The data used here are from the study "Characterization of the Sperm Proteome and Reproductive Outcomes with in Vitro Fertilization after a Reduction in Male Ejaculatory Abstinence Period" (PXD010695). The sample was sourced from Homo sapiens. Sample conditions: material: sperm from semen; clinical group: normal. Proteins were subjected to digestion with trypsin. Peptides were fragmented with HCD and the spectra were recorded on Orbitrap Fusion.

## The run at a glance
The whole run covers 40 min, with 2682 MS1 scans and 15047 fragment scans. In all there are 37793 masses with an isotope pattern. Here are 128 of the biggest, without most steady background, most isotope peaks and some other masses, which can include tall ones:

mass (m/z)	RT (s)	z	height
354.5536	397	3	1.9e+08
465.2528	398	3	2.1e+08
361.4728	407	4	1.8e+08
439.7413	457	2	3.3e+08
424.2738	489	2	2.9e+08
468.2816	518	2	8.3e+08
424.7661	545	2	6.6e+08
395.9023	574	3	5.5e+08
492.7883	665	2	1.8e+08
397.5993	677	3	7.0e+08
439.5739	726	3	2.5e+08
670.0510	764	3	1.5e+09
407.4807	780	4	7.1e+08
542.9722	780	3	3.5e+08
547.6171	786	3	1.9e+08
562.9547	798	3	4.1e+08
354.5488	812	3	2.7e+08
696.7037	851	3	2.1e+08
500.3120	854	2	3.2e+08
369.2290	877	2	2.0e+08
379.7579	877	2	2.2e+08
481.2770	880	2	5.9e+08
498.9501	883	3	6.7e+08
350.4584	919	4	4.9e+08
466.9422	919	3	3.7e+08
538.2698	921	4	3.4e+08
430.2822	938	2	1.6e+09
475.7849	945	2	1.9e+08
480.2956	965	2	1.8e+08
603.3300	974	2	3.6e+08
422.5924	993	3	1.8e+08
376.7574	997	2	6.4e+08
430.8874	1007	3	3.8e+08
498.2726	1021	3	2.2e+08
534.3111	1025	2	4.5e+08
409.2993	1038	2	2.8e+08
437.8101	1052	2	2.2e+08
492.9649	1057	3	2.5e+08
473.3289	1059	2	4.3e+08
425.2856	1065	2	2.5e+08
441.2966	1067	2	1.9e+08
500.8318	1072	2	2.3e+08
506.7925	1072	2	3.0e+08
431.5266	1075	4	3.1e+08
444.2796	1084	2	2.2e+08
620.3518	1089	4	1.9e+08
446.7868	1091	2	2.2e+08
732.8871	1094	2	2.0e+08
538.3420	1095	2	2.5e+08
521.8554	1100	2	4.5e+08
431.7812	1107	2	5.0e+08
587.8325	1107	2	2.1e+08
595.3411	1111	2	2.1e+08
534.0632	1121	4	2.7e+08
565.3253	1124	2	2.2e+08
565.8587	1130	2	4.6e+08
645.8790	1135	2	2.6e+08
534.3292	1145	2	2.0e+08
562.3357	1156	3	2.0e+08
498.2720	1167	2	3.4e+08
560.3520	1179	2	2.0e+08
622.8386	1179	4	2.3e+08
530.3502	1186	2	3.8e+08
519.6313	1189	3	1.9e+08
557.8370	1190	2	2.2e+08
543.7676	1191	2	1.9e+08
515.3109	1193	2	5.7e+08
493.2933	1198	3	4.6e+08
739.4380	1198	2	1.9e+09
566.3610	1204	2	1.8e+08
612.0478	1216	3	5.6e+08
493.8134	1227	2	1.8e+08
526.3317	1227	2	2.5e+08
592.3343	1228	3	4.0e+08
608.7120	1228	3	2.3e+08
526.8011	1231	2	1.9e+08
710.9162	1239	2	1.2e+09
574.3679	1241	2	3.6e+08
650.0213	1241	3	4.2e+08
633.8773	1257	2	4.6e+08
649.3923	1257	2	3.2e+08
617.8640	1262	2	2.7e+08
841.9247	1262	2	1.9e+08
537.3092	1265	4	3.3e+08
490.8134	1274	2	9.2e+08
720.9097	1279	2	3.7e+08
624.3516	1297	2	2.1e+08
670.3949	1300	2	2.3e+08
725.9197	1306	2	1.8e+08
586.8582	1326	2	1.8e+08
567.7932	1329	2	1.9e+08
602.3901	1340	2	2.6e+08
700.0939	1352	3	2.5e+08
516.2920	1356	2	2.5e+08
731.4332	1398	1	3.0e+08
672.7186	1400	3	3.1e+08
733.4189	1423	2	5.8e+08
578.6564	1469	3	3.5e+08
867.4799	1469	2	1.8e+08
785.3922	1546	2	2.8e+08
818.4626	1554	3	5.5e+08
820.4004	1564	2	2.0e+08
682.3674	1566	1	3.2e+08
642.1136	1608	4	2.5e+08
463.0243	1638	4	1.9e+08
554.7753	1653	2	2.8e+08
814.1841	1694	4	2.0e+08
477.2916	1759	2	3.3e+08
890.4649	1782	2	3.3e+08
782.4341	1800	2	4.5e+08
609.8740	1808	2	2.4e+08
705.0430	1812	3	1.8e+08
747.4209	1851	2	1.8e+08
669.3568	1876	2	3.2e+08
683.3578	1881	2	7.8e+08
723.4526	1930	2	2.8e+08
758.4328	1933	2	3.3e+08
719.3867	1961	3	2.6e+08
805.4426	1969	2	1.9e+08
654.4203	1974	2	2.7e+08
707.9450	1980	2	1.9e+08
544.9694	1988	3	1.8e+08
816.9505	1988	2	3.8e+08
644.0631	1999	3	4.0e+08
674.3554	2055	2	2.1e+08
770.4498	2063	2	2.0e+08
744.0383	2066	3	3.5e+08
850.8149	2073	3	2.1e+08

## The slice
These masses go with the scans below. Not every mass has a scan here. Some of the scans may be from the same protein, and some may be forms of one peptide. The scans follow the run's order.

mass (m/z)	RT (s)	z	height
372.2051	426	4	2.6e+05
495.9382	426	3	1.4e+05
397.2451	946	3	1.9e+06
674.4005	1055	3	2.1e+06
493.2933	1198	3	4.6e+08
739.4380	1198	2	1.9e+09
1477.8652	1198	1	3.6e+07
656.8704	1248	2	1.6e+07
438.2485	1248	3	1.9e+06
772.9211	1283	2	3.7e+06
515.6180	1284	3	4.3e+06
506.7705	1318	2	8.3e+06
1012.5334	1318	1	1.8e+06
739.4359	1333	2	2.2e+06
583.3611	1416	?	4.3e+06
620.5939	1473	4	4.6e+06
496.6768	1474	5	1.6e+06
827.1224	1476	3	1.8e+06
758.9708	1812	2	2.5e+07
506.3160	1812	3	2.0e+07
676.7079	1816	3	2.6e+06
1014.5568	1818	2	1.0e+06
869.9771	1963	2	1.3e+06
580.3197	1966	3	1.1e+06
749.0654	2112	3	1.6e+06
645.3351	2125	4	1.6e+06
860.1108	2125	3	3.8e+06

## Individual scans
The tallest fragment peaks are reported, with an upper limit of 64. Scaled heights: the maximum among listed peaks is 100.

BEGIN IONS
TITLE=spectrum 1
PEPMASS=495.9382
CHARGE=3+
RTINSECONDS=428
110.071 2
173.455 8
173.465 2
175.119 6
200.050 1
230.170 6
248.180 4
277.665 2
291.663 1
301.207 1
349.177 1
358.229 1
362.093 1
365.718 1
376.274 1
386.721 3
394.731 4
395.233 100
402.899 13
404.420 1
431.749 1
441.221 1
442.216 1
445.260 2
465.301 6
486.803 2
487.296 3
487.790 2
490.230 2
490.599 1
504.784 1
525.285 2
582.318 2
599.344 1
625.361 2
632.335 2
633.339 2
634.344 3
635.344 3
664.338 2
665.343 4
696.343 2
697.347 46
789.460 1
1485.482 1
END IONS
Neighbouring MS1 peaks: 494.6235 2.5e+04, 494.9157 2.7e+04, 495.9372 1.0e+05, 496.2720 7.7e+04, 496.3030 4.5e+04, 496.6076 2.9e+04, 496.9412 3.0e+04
Ion assignments:
175.12,y1 +R
789.46,y4 +PK[TMT6plex]C[Carbamidomethyl]
395.23,y4^2
301.21,b1 +[TMT6plex]-A
358.23,b2 +G
445.26,b3 +S
582.32,b4 +H
291.66,b4^2
697.35,b5 +D
349.18,b5^2
386.72,y4-17^2
110.07,imm. H
230.17,intact tag
Candidates, best first:
1. [TMT6plex]-AGSHDPK[TMT6plex]C[Carbamidomethyl]R	firm, 98%
From: A-kinase anchor protein 4 (AKAP4, Q5JQC9)

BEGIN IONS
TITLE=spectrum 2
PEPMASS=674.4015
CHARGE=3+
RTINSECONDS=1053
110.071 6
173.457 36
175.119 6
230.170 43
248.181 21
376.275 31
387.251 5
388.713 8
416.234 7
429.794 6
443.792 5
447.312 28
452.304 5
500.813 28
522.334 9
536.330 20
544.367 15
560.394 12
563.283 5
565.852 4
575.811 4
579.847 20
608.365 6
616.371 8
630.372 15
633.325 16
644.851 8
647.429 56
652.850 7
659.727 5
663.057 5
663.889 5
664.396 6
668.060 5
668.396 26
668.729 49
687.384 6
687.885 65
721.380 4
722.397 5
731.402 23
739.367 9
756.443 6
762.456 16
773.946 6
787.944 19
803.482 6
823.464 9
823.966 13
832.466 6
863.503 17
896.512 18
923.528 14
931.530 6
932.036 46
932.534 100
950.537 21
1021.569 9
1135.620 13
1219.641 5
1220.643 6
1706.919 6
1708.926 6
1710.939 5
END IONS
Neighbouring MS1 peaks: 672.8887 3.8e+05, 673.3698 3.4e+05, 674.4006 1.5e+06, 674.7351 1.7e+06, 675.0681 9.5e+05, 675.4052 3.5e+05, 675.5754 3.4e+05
Ion assignments:
376.28,y1 +K[TMT6plex]
447.31,y2 +A
560.39,y3 +L
647.43,y4 +S
762.46,y5 +D
863.50,y6 +T
950.54,y7 +S
1021.57,y8 +A
1135.62,y9 +N
803.48,y11^2 +K[TMT6plex]I
416.23,b2 +[TMT6plex]-GE
387.25,b3^2 +K[TMT6plex]
443.79,b4^2 +I
500.81,b5^2 +N
536.33,b6^2 +A
579.85,b7^2 +S
630.37,b8^2 +T
687.89,b9^2 +D
731.40,b10^2 +S
787.94,b11^2 +L
823.46,b12^2 +A
722.40,b10-18^2
668.40,parent-18^3
668.73,parent-17^3
230.17,intact tag
823.97,b12^2 iso1
Candidates, best first:
1. [TMT6plex]-GEK[TMT6plex]INASTDSLAK[TMT6plex]	firm, 99%
From: A-kinase anchor protein 4 (AKAP4, Q5JQC9)

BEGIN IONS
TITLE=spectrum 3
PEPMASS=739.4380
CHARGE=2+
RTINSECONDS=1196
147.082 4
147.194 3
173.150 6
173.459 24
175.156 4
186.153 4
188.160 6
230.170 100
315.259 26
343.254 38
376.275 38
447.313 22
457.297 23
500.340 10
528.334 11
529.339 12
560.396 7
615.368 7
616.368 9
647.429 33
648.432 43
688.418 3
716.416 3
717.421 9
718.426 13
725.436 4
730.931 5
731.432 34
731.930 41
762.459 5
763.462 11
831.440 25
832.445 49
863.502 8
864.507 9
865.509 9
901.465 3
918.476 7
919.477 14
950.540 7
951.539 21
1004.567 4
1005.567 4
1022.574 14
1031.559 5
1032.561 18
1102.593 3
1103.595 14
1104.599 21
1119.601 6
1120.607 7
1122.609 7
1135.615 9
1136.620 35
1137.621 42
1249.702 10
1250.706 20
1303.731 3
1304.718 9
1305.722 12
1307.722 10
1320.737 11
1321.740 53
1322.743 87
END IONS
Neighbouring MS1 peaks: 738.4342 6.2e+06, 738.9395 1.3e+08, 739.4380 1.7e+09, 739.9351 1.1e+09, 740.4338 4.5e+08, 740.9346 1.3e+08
Relative to scan 2, this peptide measures about 543.32 Da lighter. Shared peaks include scan 2's y1, y2, y3, y4, y5, y6, y7 and y9.
Ion assignments:
376.28,y1 +K[TMT6plex]
447.31,y2 +A
560.40,y3 +L
647.43,y4 +S
762.46,y5 +D
863.50,y6 +T
950.54,y7 +S
1135.62,y9 +NA
343.25,b1 +[TMT6plex]-I
457.30,b2 +N
528.33,b3 +A
615.37,b4 +S
716.42,b5 +T
831.44,b6 +D
918.48,b7 +S
1031.56,b8 +L
1102.59,b9 +A
315.26,a1
500.34,a3
688.42,a5
230.17,intact tag
Candidates, best first:
1. [TMT6plex]-INASTDSLAK[TMT6plex]	firm, 99%
From: A-kinase anchor protein 4 (AKAP4, Q5JQC9)

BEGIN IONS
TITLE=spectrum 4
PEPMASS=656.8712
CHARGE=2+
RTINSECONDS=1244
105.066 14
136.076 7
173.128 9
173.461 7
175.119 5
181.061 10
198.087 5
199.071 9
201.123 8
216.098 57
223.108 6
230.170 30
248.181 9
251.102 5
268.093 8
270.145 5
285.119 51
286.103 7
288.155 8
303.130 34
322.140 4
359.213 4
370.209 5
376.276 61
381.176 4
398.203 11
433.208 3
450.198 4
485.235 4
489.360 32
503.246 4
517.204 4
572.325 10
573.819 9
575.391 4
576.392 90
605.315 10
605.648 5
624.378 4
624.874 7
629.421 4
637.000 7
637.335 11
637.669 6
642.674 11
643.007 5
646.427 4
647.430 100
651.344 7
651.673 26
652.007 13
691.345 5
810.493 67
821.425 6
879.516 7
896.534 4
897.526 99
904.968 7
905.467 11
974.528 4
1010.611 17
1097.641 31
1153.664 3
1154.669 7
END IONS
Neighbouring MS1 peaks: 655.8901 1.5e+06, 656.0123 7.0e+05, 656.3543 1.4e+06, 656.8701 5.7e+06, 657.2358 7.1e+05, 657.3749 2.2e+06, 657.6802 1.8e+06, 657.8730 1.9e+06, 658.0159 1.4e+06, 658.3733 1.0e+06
Ion assignments:
376.28,y1 +K[TMT6plex]
489.36,y2 +L
576.39,y3 +S
647.43,y4 +A
810.49,y5 +Y
897.53,y6 +S
1010.61,y7 +L
1097.64,y8 +S
216.10,b2 +SQ
303.13,b3 +S
503.25,b5 +LS
629.42,y4-18
879.52,y6-18
198.09,b2-18
199.07,b2-17
285.12,b3-18
286.10,b3-17
398.20,b4-18
485.24,b5-18
173.13,internal-SL-28
201.12,internal-SL
223.11,internal-SY-28
251.10,internal-SY
270.15,internal-SLS-18
288.16,internal-SLS
322.14,internal-SYA
136.08,imm. Y
230.17,intact tag
Candidates, best first:
1. SQSLSYASLK[TMT6plex]	firm, 99%
From: A-kinase anchor protein 4 (AKAP4, Q5JQC9)

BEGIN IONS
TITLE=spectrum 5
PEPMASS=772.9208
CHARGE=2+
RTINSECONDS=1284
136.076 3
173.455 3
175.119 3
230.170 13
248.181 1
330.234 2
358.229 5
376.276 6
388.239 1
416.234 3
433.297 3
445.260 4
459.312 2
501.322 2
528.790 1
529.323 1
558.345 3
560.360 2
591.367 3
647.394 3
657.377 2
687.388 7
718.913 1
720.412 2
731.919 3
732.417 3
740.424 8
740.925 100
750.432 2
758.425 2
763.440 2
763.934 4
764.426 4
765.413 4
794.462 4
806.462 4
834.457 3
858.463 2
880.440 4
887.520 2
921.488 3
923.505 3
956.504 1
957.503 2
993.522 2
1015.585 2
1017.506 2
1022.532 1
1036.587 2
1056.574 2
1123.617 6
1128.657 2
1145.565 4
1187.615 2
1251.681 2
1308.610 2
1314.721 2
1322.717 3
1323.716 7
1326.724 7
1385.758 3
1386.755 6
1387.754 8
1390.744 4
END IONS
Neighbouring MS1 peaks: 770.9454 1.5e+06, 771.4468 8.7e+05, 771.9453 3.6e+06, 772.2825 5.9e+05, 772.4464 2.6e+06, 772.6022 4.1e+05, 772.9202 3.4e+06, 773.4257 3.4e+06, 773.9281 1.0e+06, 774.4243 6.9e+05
Ion assignments:
376.28,y1 +K[TMT6plex]
858.46,y5
1187.62,y8 +SLE
358.23,b1 +[TMT6plex]-Q
445.26,b2 +S
558.35,b3 +L
687.39,b4 +E
834.46,b5 +F
921.49,b6 +S
1022.53,b7 +T
459.31,y2-64
560.36,y3-64
647.39,y4-64
794.46,y5-64
923.51,y6-64
1036.59,y7-64
1123.62,y8-64
330.23,a1
806.46,a5
740.93,parent-64^2
230.17,intact tag
Candidates, best first:
1. [TMT6plex]-QSLEFSTM[Oxidation]K[TMT6plex]	good, 90%
From: A-kinase anchor protein 4 (AKAP4, Q5JQC9)

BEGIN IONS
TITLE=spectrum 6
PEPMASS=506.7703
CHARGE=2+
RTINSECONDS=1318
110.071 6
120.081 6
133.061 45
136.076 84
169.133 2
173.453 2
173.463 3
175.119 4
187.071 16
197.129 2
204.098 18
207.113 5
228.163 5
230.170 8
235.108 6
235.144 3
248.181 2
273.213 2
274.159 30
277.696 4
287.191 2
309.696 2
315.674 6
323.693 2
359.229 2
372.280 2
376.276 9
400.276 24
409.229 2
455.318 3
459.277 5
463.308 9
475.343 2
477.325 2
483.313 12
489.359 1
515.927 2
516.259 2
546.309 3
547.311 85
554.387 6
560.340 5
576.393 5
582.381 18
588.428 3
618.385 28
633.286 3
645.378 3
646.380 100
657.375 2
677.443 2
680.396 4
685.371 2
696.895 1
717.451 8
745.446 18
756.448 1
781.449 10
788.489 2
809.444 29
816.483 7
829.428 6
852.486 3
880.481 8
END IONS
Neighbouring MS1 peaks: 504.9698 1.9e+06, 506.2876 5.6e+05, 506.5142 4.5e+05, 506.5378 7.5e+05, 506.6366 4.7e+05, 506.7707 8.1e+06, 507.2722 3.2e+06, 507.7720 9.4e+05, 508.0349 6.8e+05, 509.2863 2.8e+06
Ion assignments:
133.06,y1 +N
204.10,y2 +A
287.19,b1 +[TMT6plex]-G
400.28,b2 +L
547.31,b3 +M[Oxidation]
646.38,b4 +V
809.44,b5 +Y
880.48,b6 +A
187.07,y2-17
483.31,b3-64
582.38,b4-64
745.45,b5-64
816.48,b6-64
372.28,a2
618.39,a4
781.45,a5
852.49,a6
207.11,internal-YA-28
235.11,internal-YA
136.08,imm. Y
230.17,intact tag
Candidates, best first:
1. [TMT6plex]-GLM[Oxidation]VYAN	firm, 99%
From: A-kinase anchor protein 4 (AKAP4, Q5JQC9)

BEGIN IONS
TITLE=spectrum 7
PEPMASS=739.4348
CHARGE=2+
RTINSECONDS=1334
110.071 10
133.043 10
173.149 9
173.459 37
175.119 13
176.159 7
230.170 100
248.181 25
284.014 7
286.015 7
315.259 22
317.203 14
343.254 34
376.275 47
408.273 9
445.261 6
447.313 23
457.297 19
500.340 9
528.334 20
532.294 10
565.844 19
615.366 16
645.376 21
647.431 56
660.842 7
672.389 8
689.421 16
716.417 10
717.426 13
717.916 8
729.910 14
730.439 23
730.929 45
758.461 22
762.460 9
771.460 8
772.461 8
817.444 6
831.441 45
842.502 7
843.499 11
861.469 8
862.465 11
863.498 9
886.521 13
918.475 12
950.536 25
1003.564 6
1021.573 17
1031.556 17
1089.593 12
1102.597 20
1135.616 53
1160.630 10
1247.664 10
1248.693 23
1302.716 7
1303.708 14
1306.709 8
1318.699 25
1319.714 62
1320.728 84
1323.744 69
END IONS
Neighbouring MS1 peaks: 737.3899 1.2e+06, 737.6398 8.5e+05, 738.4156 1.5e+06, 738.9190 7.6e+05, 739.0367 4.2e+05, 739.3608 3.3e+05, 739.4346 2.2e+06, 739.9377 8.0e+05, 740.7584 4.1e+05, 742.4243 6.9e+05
Same precursor as scan 3, but 2 min later. Shared peaks include scan 3's b9, y1, y2, y4, y5, y6, y7 and y9.
Ion assignments:
376.28,y1 +K[TMT6plex]
447.31,y2 +A
647.43,y4 +SL
762.46,y5 +D
863.50,y6 +T
950.54,y7 +S
1021.57,y8 +A
1135.62,y9 +N
343.25,b1 +[TMT6plex]-I
457.30,b2 +N
528.33,b3 +A
615.37,b4 +S
716.42,b5 +T
831.44,b6 +D
918.48,b7 +S
1031.56,b8 +L
1102.60,b9 +A
1003.56,y8-18
315.26,a1
500.34,a3
730.93,parent-17^2
230.17,intact tag
Candidates, best first:
1. [TMT6plex]-INASTDSLAK[TMT6plex]	firm, 99%
From: A-kinase anchor protein 4 (AKAP4, Q5JQC9)

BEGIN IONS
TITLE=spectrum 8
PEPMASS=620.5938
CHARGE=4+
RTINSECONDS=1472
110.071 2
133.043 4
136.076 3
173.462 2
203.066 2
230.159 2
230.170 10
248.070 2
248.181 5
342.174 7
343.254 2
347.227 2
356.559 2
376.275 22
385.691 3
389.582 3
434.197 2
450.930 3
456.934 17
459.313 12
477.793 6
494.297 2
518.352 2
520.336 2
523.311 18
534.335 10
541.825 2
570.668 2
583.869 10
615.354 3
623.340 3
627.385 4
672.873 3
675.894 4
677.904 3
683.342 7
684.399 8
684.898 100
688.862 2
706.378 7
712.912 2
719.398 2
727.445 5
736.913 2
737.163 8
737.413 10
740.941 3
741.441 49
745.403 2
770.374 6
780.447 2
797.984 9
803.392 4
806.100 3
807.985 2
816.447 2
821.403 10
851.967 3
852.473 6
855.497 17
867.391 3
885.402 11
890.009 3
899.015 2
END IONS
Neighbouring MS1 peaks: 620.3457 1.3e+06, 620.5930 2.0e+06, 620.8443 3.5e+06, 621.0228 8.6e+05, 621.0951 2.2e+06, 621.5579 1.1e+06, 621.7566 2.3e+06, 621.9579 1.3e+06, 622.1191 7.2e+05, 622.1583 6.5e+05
Ion assignments:
376.28,y1 +K[TMT6plex]
523.31,y2 +M[Oxidation]
683.34,y3 +C[Carbamidomethyl]
342.17,y3^2
770.37,y4 +S
385.69,y4^2
885.40,y5 +D
477.79,b4^2
534.34,b5^2 +I
356.56,b5^3
583.87,b6^2 +V
389.58,b6^3
627.39,b7^2 +S
684.90,b8^2 +D
456.93,b8^3
741.44,b9^2 +L
797.98,b10^2 +I
855.50,b11^2 +D
570.67,b11^3
899.02,b12^2 +S
459.31,y2-64
706.38,y4-64
821.40,y5-64
867.39,y5-18
434.20,y5-18^2
675.89,b8-18^2
890.01,b12-18^2
203.07,internal-SD
248.07,internal-SC[Carbamidomethyl]
110.07,imm. H
133.04,imm. C(cam)
230.17,intact tag
Candidates, best first:
1. [TMT6plex]-HTK[TMT6plex]EIVSDLIDSC[Carbamidomethyl]M[Oxidation]K[TMT6plex]	firm, 99%
From: A-kinase anchor protein 4 (AKAP4, Q5JQC9)

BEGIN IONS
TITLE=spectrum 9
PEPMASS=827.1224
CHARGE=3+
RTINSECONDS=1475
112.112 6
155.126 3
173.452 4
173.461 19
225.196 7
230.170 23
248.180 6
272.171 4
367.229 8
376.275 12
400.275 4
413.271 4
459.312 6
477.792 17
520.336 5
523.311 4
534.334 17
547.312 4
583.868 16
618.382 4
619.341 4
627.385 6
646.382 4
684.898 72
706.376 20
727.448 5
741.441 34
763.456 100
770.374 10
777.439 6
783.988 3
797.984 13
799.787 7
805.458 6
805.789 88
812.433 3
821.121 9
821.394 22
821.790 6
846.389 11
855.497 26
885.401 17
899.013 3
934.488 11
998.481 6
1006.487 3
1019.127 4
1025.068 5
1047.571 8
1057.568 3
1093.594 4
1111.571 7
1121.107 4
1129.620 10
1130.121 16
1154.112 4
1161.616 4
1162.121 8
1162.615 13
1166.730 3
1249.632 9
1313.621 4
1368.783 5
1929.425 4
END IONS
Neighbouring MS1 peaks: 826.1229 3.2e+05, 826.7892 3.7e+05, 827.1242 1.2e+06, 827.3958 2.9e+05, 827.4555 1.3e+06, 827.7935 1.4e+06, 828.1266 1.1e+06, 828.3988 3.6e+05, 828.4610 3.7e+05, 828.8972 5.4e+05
The same neutral mass as scan 8, in a different charge state and at about the same time. Shared peaks include scan 8's b9^2, b10^2, b11^2, b12^2, y1, y2, y4 and y5.
Ion assignments:
376.28,y1 +K[TMT6plex]
523.31,y2 +M[Oxidation]
770.37,y4 +SC[Carbamidomethyl]
885.40,y5 +D
998.48,y6 +I
1111.57,y7 +L
1313.62,y9 +SD
367.23,b1 +[TMT6plex]-H
413.27,b3^2 +TK[TMT6plex]
477.79,b4^2 +E
534.33,b5^2 +I
1166.73,b6 +V
583.87,b6^2
627.39,b7^2 +S
1368.78,b8 +D
684.90,b8^2
741.44,b9^2 +L
797.98,b10^2 +I
855.50,b11^2 +D
899.01,b12^2 +S
459.31,y2-64
619.34,y3-64
706.38,y4-64
934.49,y6-64
1047.57,y7-64
1249.63,y9-64
618.38,b7-18^2
805.79,parent-64^3
821.12,parent-18^3
230.17,intact tag
Candidates, best first:
1. [TMT6plex]-HTK[TMT6plex]EIVSDLIDSC[Carbamidomethyl]M[Oxidation]K[TMT6plex]	firm, 99%
From: A-kinase anchor protein 4 (AKAP4, Q5JQC9)

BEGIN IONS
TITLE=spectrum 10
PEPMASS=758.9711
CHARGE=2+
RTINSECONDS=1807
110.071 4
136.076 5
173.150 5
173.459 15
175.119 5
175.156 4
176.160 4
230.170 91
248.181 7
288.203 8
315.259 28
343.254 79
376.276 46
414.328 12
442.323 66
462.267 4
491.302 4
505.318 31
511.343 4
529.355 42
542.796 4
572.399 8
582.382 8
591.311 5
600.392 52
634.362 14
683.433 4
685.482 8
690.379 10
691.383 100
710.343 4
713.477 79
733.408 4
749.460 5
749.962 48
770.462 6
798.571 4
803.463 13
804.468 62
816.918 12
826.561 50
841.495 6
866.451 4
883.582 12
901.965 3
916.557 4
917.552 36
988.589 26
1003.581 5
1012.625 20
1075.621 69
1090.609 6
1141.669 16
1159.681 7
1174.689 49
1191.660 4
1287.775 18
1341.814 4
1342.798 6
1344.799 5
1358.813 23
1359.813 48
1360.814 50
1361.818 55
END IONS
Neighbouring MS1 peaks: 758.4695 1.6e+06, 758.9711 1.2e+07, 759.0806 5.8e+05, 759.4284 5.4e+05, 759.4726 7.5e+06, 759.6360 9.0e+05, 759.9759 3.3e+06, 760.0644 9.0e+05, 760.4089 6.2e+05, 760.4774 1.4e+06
Ion assignments:
376.28,y1 +K[TMT6plex]
505.32,y2 +E
634.36,y3 +E
691.38,y4 +G
804.47,y5 +I
917.55,y6 +L
988.59,y7 +A
1075.62,y8 +S
1174.69,y9 +V
343.25,b1 +[TMT6plex]-L
442.32,b2 +V
529.36,b3 +S
600.39,b4 +A
713.48,b5 +L
826.56,b6 +I
883.58,b7 +G
1012.63,b8 +E
1141.67,b9 +E
511.34,b3-18
582.38,b4-18
315.26,a1
414.33,a2
572.40,a4
685.48,a5
798.57,a6
749.96,parent-18^2
230.17,intact tag
Candidates, best first:
1. [TMT6plex]-LVSALIGEEK[TMT6plex]	firm, 99%
From: A-kinase anchor protein 4 (AKAP4, Q5JQC9)

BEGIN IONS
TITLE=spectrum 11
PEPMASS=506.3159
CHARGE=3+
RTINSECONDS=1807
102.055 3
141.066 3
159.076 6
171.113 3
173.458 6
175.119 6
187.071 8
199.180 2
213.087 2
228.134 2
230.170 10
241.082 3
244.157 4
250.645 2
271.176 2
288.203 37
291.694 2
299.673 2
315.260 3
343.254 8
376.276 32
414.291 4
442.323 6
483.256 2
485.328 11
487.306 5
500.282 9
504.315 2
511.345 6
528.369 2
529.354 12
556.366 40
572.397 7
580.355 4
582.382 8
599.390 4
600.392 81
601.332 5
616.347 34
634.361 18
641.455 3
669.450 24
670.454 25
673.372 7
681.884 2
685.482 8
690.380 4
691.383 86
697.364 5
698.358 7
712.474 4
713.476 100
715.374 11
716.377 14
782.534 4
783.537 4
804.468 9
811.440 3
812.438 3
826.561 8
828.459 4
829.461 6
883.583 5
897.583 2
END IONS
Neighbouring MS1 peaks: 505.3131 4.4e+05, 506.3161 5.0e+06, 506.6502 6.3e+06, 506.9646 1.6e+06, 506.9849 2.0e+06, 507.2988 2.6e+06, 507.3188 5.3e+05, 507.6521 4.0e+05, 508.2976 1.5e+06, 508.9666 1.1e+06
Same neutral mass as scan 10, at another charge and at about the same time. Recurring here: that scan's b4, b5, b6, b7, y1, y3, y4 and y5.
Ion assignments:
376.28,y1 +K[TMT6plex]
634.36,y3 +EE
691.38,y4 +G
804.47,y5 +I
343.25,b1 +[TMT6plex]-L
442.32,b2 +V
529.35,b3 +S
600.39,b4 +A
713.48,b5 +L
826.56,b6 +I
883.58,b7 +G
487.31,y2-18
244.16,y2-18^2
616.35,y3-18
673.37,y4-18
511.35,b3-18
582.38,b4-18
315.26,a1
572.40,a4
685.48,a5
141.07,internal-SA-18
159.08,internal-SA
171.11,internal-IG
187.07,internal-GE
102.06,imm. E
230.17,intact tag
Candidates, best first:
1. [TMT6plex]-LVSALIGEEK[TMT6plex]	firm, 99%
From: A-kinase anchor protein 4 (AKAP4, Q5JQC9)

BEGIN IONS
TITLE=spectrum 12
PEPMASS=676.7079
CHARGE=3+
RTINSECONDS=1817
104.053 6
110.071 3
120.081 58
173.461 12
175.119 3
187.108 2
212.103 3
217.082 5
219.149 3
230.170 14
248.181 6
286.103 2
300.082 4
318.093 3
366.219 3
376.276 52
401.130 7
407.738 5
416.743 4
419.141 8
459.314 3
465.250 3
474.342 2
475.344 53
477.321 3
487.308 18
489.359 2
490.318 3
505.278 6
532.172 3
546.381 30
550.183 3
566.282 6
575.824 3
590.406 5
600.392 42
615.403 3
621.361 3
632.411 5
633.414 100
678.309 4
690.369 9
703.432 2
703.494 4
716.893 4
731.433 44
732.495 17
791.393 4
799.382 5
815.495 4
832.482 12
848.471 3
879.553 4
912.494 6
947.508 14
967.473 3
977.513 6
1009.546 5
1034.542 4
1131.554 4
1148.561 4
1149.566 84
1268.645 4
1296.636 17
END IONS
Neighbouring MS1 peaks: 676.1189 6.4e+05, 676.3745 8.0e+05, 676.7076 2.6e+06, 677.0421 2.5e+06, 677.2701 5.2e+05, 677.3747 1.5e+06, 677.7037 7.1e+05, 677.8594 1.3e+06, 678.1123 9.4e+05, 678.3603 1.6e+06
Ion assignments:
376.28,y1 +K[TMT6plex]
475.34,y2 +V
546.38,y3 +A
633.41,y4 +S
879.55,y6 +FV
487.31,b3 +[TMT6plex]-TGV
600.39,b4 +L
731.43,b5 +M
832.48,b6 +T
947.51,b7 +D
1034.54,b8 +S
1149.57,b9 +D
1296.64,b10 +F
615.40,y4-18
1131.55,b9-18
459.31,a3
1268.65,a10
187.11,internal-VS
217.08,internal-TD
300.08,internal-DSD-18
318.09,internal-DSD
419.14,internal-TDSD
104.05,imm. M
120.08,imm. F
230.17,intact tag
Candidates, best first:
1. [TMT6plex]-TGVLMTDSDFVSAVK[TMT6plex]	firm, 99%
From: A-kinase anchor protein 4 (AKAP4, Q5JQC9)

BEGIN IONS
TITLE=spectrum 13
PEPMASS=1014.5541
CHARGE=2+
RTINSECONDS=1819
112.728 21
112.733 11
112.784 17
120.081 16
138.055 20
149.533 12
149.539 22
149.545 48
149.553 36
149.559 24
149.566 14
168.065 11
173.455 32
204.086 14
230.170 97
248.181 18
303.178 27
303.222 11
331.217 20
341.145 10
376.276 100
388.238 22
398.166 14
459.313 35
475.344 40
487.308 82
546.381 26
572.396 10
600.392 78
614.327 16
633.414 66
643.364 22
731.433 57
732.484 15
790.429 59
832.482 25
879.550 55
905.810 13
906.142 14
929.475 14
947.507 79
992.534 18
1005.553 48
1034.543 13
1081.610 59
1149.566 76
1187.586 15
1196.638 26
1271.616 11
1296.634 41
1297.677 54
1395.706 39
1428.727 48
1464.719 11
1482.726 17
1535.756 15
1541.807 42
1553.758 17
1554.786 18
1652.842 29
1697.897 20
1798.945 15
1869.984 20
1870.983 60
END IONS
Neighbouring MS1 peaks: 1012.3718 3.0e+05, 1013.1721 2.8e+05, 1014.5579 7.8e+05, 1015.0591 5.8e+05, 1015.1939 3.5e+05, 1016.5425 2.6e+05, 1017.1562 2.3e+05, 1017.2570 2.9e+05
The same neutral mass as scan 12, in a different charge state and at about the same time. Recurring here: scan 12's b8, b9, b10, y1, y2, y3, y4 and y6.
Ion assignments:
376.28,y1 +K[TMT6plex]
475.34,y2 +V
546.38,y3 +A
633.41,y4 +S
732.48,y5 +V
879.55,y6 +F
1081.61,y8 +SD
1196.64,y9 +D
1297.68,y10 +T
1428.73,y11 +M
1541.81,y12 +L
1697.90,y14 +GV
331.22,b1 +[TMT6plex]-T
388.24,b2 +G
487.31,b3 +V
600.39,b4 +L
731.43,b5 +M
832.48,b6 +T
947.51,b7 +D
1034.54,b8 +S
1149.57,b9 +D
1296.63,b10 +F
1395.71,b11 +V
1482.73,b12 +S
1553.76,b13 +A
1652.84,b14 +V
1464.72,b12-18
1535.76,b13-18
303.22,a1
459.31,a3
572.40,a4
1005.55,parent-18^2
120.08,imm. F
230.17,intact tag
Candidates, best first:
1. [TMT6plex]-TGVLMTDSDFVSAVK[TMT6plex]	firm, 99%
From: A-kinase anchor protein 4 (AKAP4, Q5JQC9)

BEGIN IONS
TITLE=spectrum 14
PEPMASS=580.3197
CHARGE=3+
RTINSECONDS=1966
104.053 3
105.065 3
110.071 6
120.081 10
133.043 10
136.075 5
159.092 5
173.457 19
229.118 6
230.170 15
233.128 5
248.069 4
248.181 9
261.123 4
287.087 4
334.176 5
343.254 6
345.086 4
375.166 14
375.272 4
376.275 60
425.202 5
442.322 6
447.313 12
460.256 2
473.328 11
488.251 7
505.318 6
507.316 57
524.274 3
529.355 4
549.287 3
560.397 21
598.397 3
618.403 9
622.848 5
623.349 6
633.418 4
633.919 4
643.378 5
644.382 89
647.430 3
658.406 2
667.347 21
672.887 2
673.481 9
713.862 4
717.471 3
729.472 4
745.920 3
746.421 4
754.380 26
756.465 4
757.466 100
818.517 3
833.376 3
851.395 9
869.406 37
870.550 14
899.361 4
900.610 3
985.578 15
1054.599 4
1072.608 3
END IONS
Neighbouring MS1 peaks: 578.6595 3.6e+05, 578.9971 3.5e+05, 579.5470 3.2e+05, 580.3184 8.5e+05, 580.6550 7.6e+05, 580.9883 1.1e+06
Ion assignments:
376.28,y1 +K[TMT6plex]
507.32,y2 +M
667.35,y3 +C[Carbamidomethyl]
334.18,y3^2
754.38,y4 +S
869.41,y5 +D
343.25,b1 +[TMT6plex]-I
442.32,b2 +V
529.36,b3 +S
644.38,b4 +D
757.47,b5 +L
870.55,b6 +I
985.58,b7 +D
1072.61,b8 +S
851.40,y5-18
1054.60,b8-18
729.47,a5
229.12,internal-DL
248.07,internal-SC[Carbamidomethyl]
104.05,imm. M
133.04,imm. C(cam)
230.17,intact tag
Candidates, best first:
1. [TMT6plex]-IVSDLIDSC[Carbamidomethyl]MK[TMT6plex]	firm, 99%
From: A-kinase anchor protein 4 (AKAP4, Q5JQC9)

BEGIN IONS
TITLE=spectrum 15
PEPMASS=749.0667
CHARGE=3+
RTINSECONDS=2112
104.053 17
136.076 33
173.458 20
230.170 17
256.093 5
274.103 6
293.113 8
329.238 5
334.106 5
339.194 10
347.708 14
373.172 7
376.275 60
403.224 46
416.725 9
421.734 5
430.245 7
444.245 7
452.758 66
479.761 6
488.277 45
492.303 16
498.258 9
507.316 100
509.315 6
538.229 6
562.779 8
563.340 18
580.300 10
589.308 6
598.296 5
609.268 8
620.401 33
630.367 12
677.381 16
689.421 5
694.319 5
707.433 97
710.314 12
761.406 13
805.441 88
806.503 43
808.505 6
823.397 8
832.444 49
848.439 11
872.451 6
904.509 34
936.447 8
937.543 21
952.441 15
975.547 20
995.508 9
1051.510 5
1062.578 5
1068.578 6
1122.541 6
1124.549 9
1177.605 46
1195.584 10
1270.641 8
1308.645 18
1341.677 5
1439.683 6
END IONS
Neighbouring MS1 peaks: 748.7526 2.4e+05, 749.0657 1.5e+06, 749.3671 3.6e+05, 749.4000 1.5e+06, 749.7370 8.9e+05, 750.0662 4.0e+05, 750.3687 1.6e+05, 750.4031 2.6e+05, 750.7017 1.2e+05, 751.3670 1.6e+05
Ion assignments:
376.28,y1 +K[TMT6plex]
507.32,y2 +M
620.40,y3 +L
707.43,y4 +S
806.50,y5 +V
937.54,y6 +M
1068.58,y7 +M
1270.64,y9 +SD
1341.68,y10 +A
329.24,b1 +[TMT6plex]-V
492.30,b2 +Y
563.34,b3 +A
677.38,b4 +N
805.44,b5 +Q
904.51,b6 +V
975.55,b7 +A
1062.58,b8 +S
1177.61,b9 +D
1308.65,b10 +M
1439.68,b11 +M
689.42,y4-18
256.09,internal-ASD-18
274.10,internal-ASD
334.11,internal-SDM
373.17,internal-VASD
104.05,imm. M
136.08,imm. Y
230.17,intact tag
Candidates, best first:
1. [TMT6plex]-VYANQVASDMMVSLMK[TMT6plex]	firm, 99%
From: A-kinase anchor protein 4 (AKAP4, Q5JQC9)

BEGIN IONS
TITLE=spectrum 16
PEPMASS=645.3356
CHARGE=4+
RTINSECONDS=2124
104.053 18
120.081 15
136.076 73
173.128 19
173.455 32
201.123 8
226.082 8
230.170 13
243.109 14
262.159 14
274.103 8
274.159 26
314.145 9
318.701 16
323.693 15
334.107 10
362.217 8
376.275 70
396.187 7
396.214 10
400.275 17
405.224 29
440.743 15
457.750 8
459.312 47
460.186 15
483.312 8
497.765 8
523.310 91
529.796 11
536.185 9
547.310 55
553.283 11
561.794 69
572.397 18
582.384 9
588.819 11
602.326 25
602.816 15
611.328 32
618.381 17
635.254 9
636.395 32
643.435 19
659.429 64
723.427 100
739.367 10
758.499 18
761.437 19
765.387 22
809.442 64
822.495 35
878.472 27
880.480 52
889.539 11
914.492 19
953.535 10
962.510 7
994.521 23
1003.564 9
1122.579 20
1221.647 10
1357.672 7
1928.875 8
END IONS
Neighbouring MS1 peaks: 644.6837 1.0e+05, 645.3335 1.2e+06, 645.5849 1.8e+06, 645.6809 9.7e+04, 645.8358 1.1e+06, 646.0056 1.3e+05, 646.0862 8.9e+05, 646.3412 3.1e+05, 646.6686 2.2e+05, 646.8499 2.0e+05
Against scan 6, the neutral mass is about 1565.79 Da heavier. Shared peaks include scan 6's b2, b3, b5 and b6.
Ion assignments:
376.28,y1 +K[TMT6plex]
523.31,y2 +M[Oxidation]
262.16,y2^2
636.40,y3 +L
318.70,y3^2
723.43,y4 +S
362.22,y4^2
822.50,y5 +V
953.54,y6 +M
1357.67,y10
400.28,b2 +[TMT6plex]-GL
547.31,b3 +M[Oxidation]
809.44,b5 +VY
880.48,b6 +A
994.52,b7 +N
1122.58,b8 +Q
1221.65,b9 +V
459.31,y2-64
572.40,y3-64
618.38,y3-18
659.43,y4-64
758.50,y5-64
889.54,y6-64
483.31,b3-64
582.38,b4-64
173.13,internal-SL-28
201.12,internal-SL
243.11,internal-NQ
274.10,internal-ASD
314.15,internal-ANQ
334.11,internal-SDM
104.05,imm. M
136.08,imm. Y
230.17,intact tag
Candidates, best first:
1. [TMT6plex]-GLM[Oxidation]VYANQVASDMMVSLM[Oxidation]K[TMT6plex]	firm, 99%
From: A-kinase anchor protein 4 (AKAP4, Q5JQC9)

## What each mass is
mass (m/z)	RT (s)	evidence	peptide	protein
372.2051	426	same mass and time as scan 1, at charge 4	[TMT6plex]-AGSHDPK[TMT6plex]C[Carbamidomethyl]R	AKAP4
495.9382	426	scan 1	[TMT6plex]-AGSHDPK[TMT6plex]C[Carbamidomethyl]R	AKAP4
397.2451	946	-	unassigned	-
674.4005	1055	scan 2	[TMT6plex]-GEK[TMT6plex]INASTDSLAK[TMT6plex]	AKAP4
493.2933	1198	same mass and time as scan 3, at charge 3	[TMT6plex]-INASTDSLAK[TMT6plex]	AKAP4
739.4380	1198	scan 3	[TMT6plex]-INASTDSLAK[TMT6plex]	AKAP4
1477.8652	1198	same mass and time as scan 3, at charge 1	[TMT6plex]-INASTDSLAK[TMT6plex]	AKAP4
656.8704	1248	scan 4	SQSLSYASLK[TMT6plex]	AKAP4
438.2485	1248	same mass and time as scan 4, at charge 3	SQSLSYASLK[TMT6plex]	AKAP4
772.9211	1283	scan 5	[TMT6plex]-QSLEFSTM[Oxidation]K[TMT6plex]	AKAP4
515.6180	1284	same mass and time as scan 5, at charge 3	[TMT6plex]-QSLEFSTM[Oxidation]K[TMT6plex]	AKAP4
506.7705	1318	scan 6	[TMT6plex]-GLM[Oxidation]VYAN	AKAP4
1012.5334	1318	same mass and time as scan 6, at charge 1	[TMT6plex]-GLM[Oxidation]VYAN	AKAP4
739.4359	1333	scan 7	[TMT6plex]-INASTDSLAK[TMT6plex]	AKAP4
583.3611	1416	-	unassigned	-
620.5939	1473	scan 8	[TMT6plex]-HTK[TMT6plex]EIVSDLIDSC[Carbamidomethyl]M[Oxidation]K[TMT6plex]	AKAP4
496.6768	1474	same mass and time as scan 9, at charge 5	[TMT6plex]-HTK[TMT6plex]EIVSDLIDSC[Carbamidomethyl]M[Oxidation]K[TMT6plex]	AKAP4
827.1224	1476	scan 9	[TMT6plex]-HTK[TMT6plex]EIVSDLIDSC[Carbamidomethyl]M[Oxidation]K[TMT6plex]	AKAP4
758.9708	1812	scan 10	[TMT6plex]-LVSALIGEEK[TMT6plex]	AKAP4
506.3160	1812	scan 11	[TMT6plex]-LVSALIGEEK[TMT6plex]	AKAP4
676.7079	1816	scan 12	[TMT6plex]-TGVLMTDSDFVSAVK[TMT6plex]	AKAP4
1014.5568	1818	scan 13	[TMT6plex]-TGVLMTDSDFVSAVK[TMT6plex]	AKAP4
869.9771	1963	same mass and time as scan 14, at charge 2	[TMT6plex]-IVSDLIDSC[Carbamidomethyl]MK[TMT6plex]	AKAP4
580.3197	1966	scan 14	[TMT6plex]-IVSDLIDSC[Carbamidomethyl]MK[TMT6plex]	AKAP4
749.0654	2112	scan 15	[TMT6plex]-VYANQVASDMMVSLMK[TMT6plex]	AKAP4
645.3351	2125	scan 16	[TMT6plex]-GLM[Oxidation]VYANQVASDMMVSLM[Oxidation]K[TMT6plex]	AKAP4
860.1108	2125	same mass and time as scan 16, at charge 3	[TMT6plex]-GLM[Oxidation]VYANQVASDMMVSLM[Oxidation]K[TMT6plex]	AKAP4

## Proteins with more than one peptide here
- Scans 1, 2, 3, 4, 5, 6, 7, 8, 9, 10, 11, 12, 13, 14, 15 and 16: 12 peptides of A-kinase anchor protein 4 (AKAP4, Q5JQC9). These scans cover residues 332-350, 374-388, 394-408, 430-439, 443-461, 463-471 and 530-542 of its 854 residues.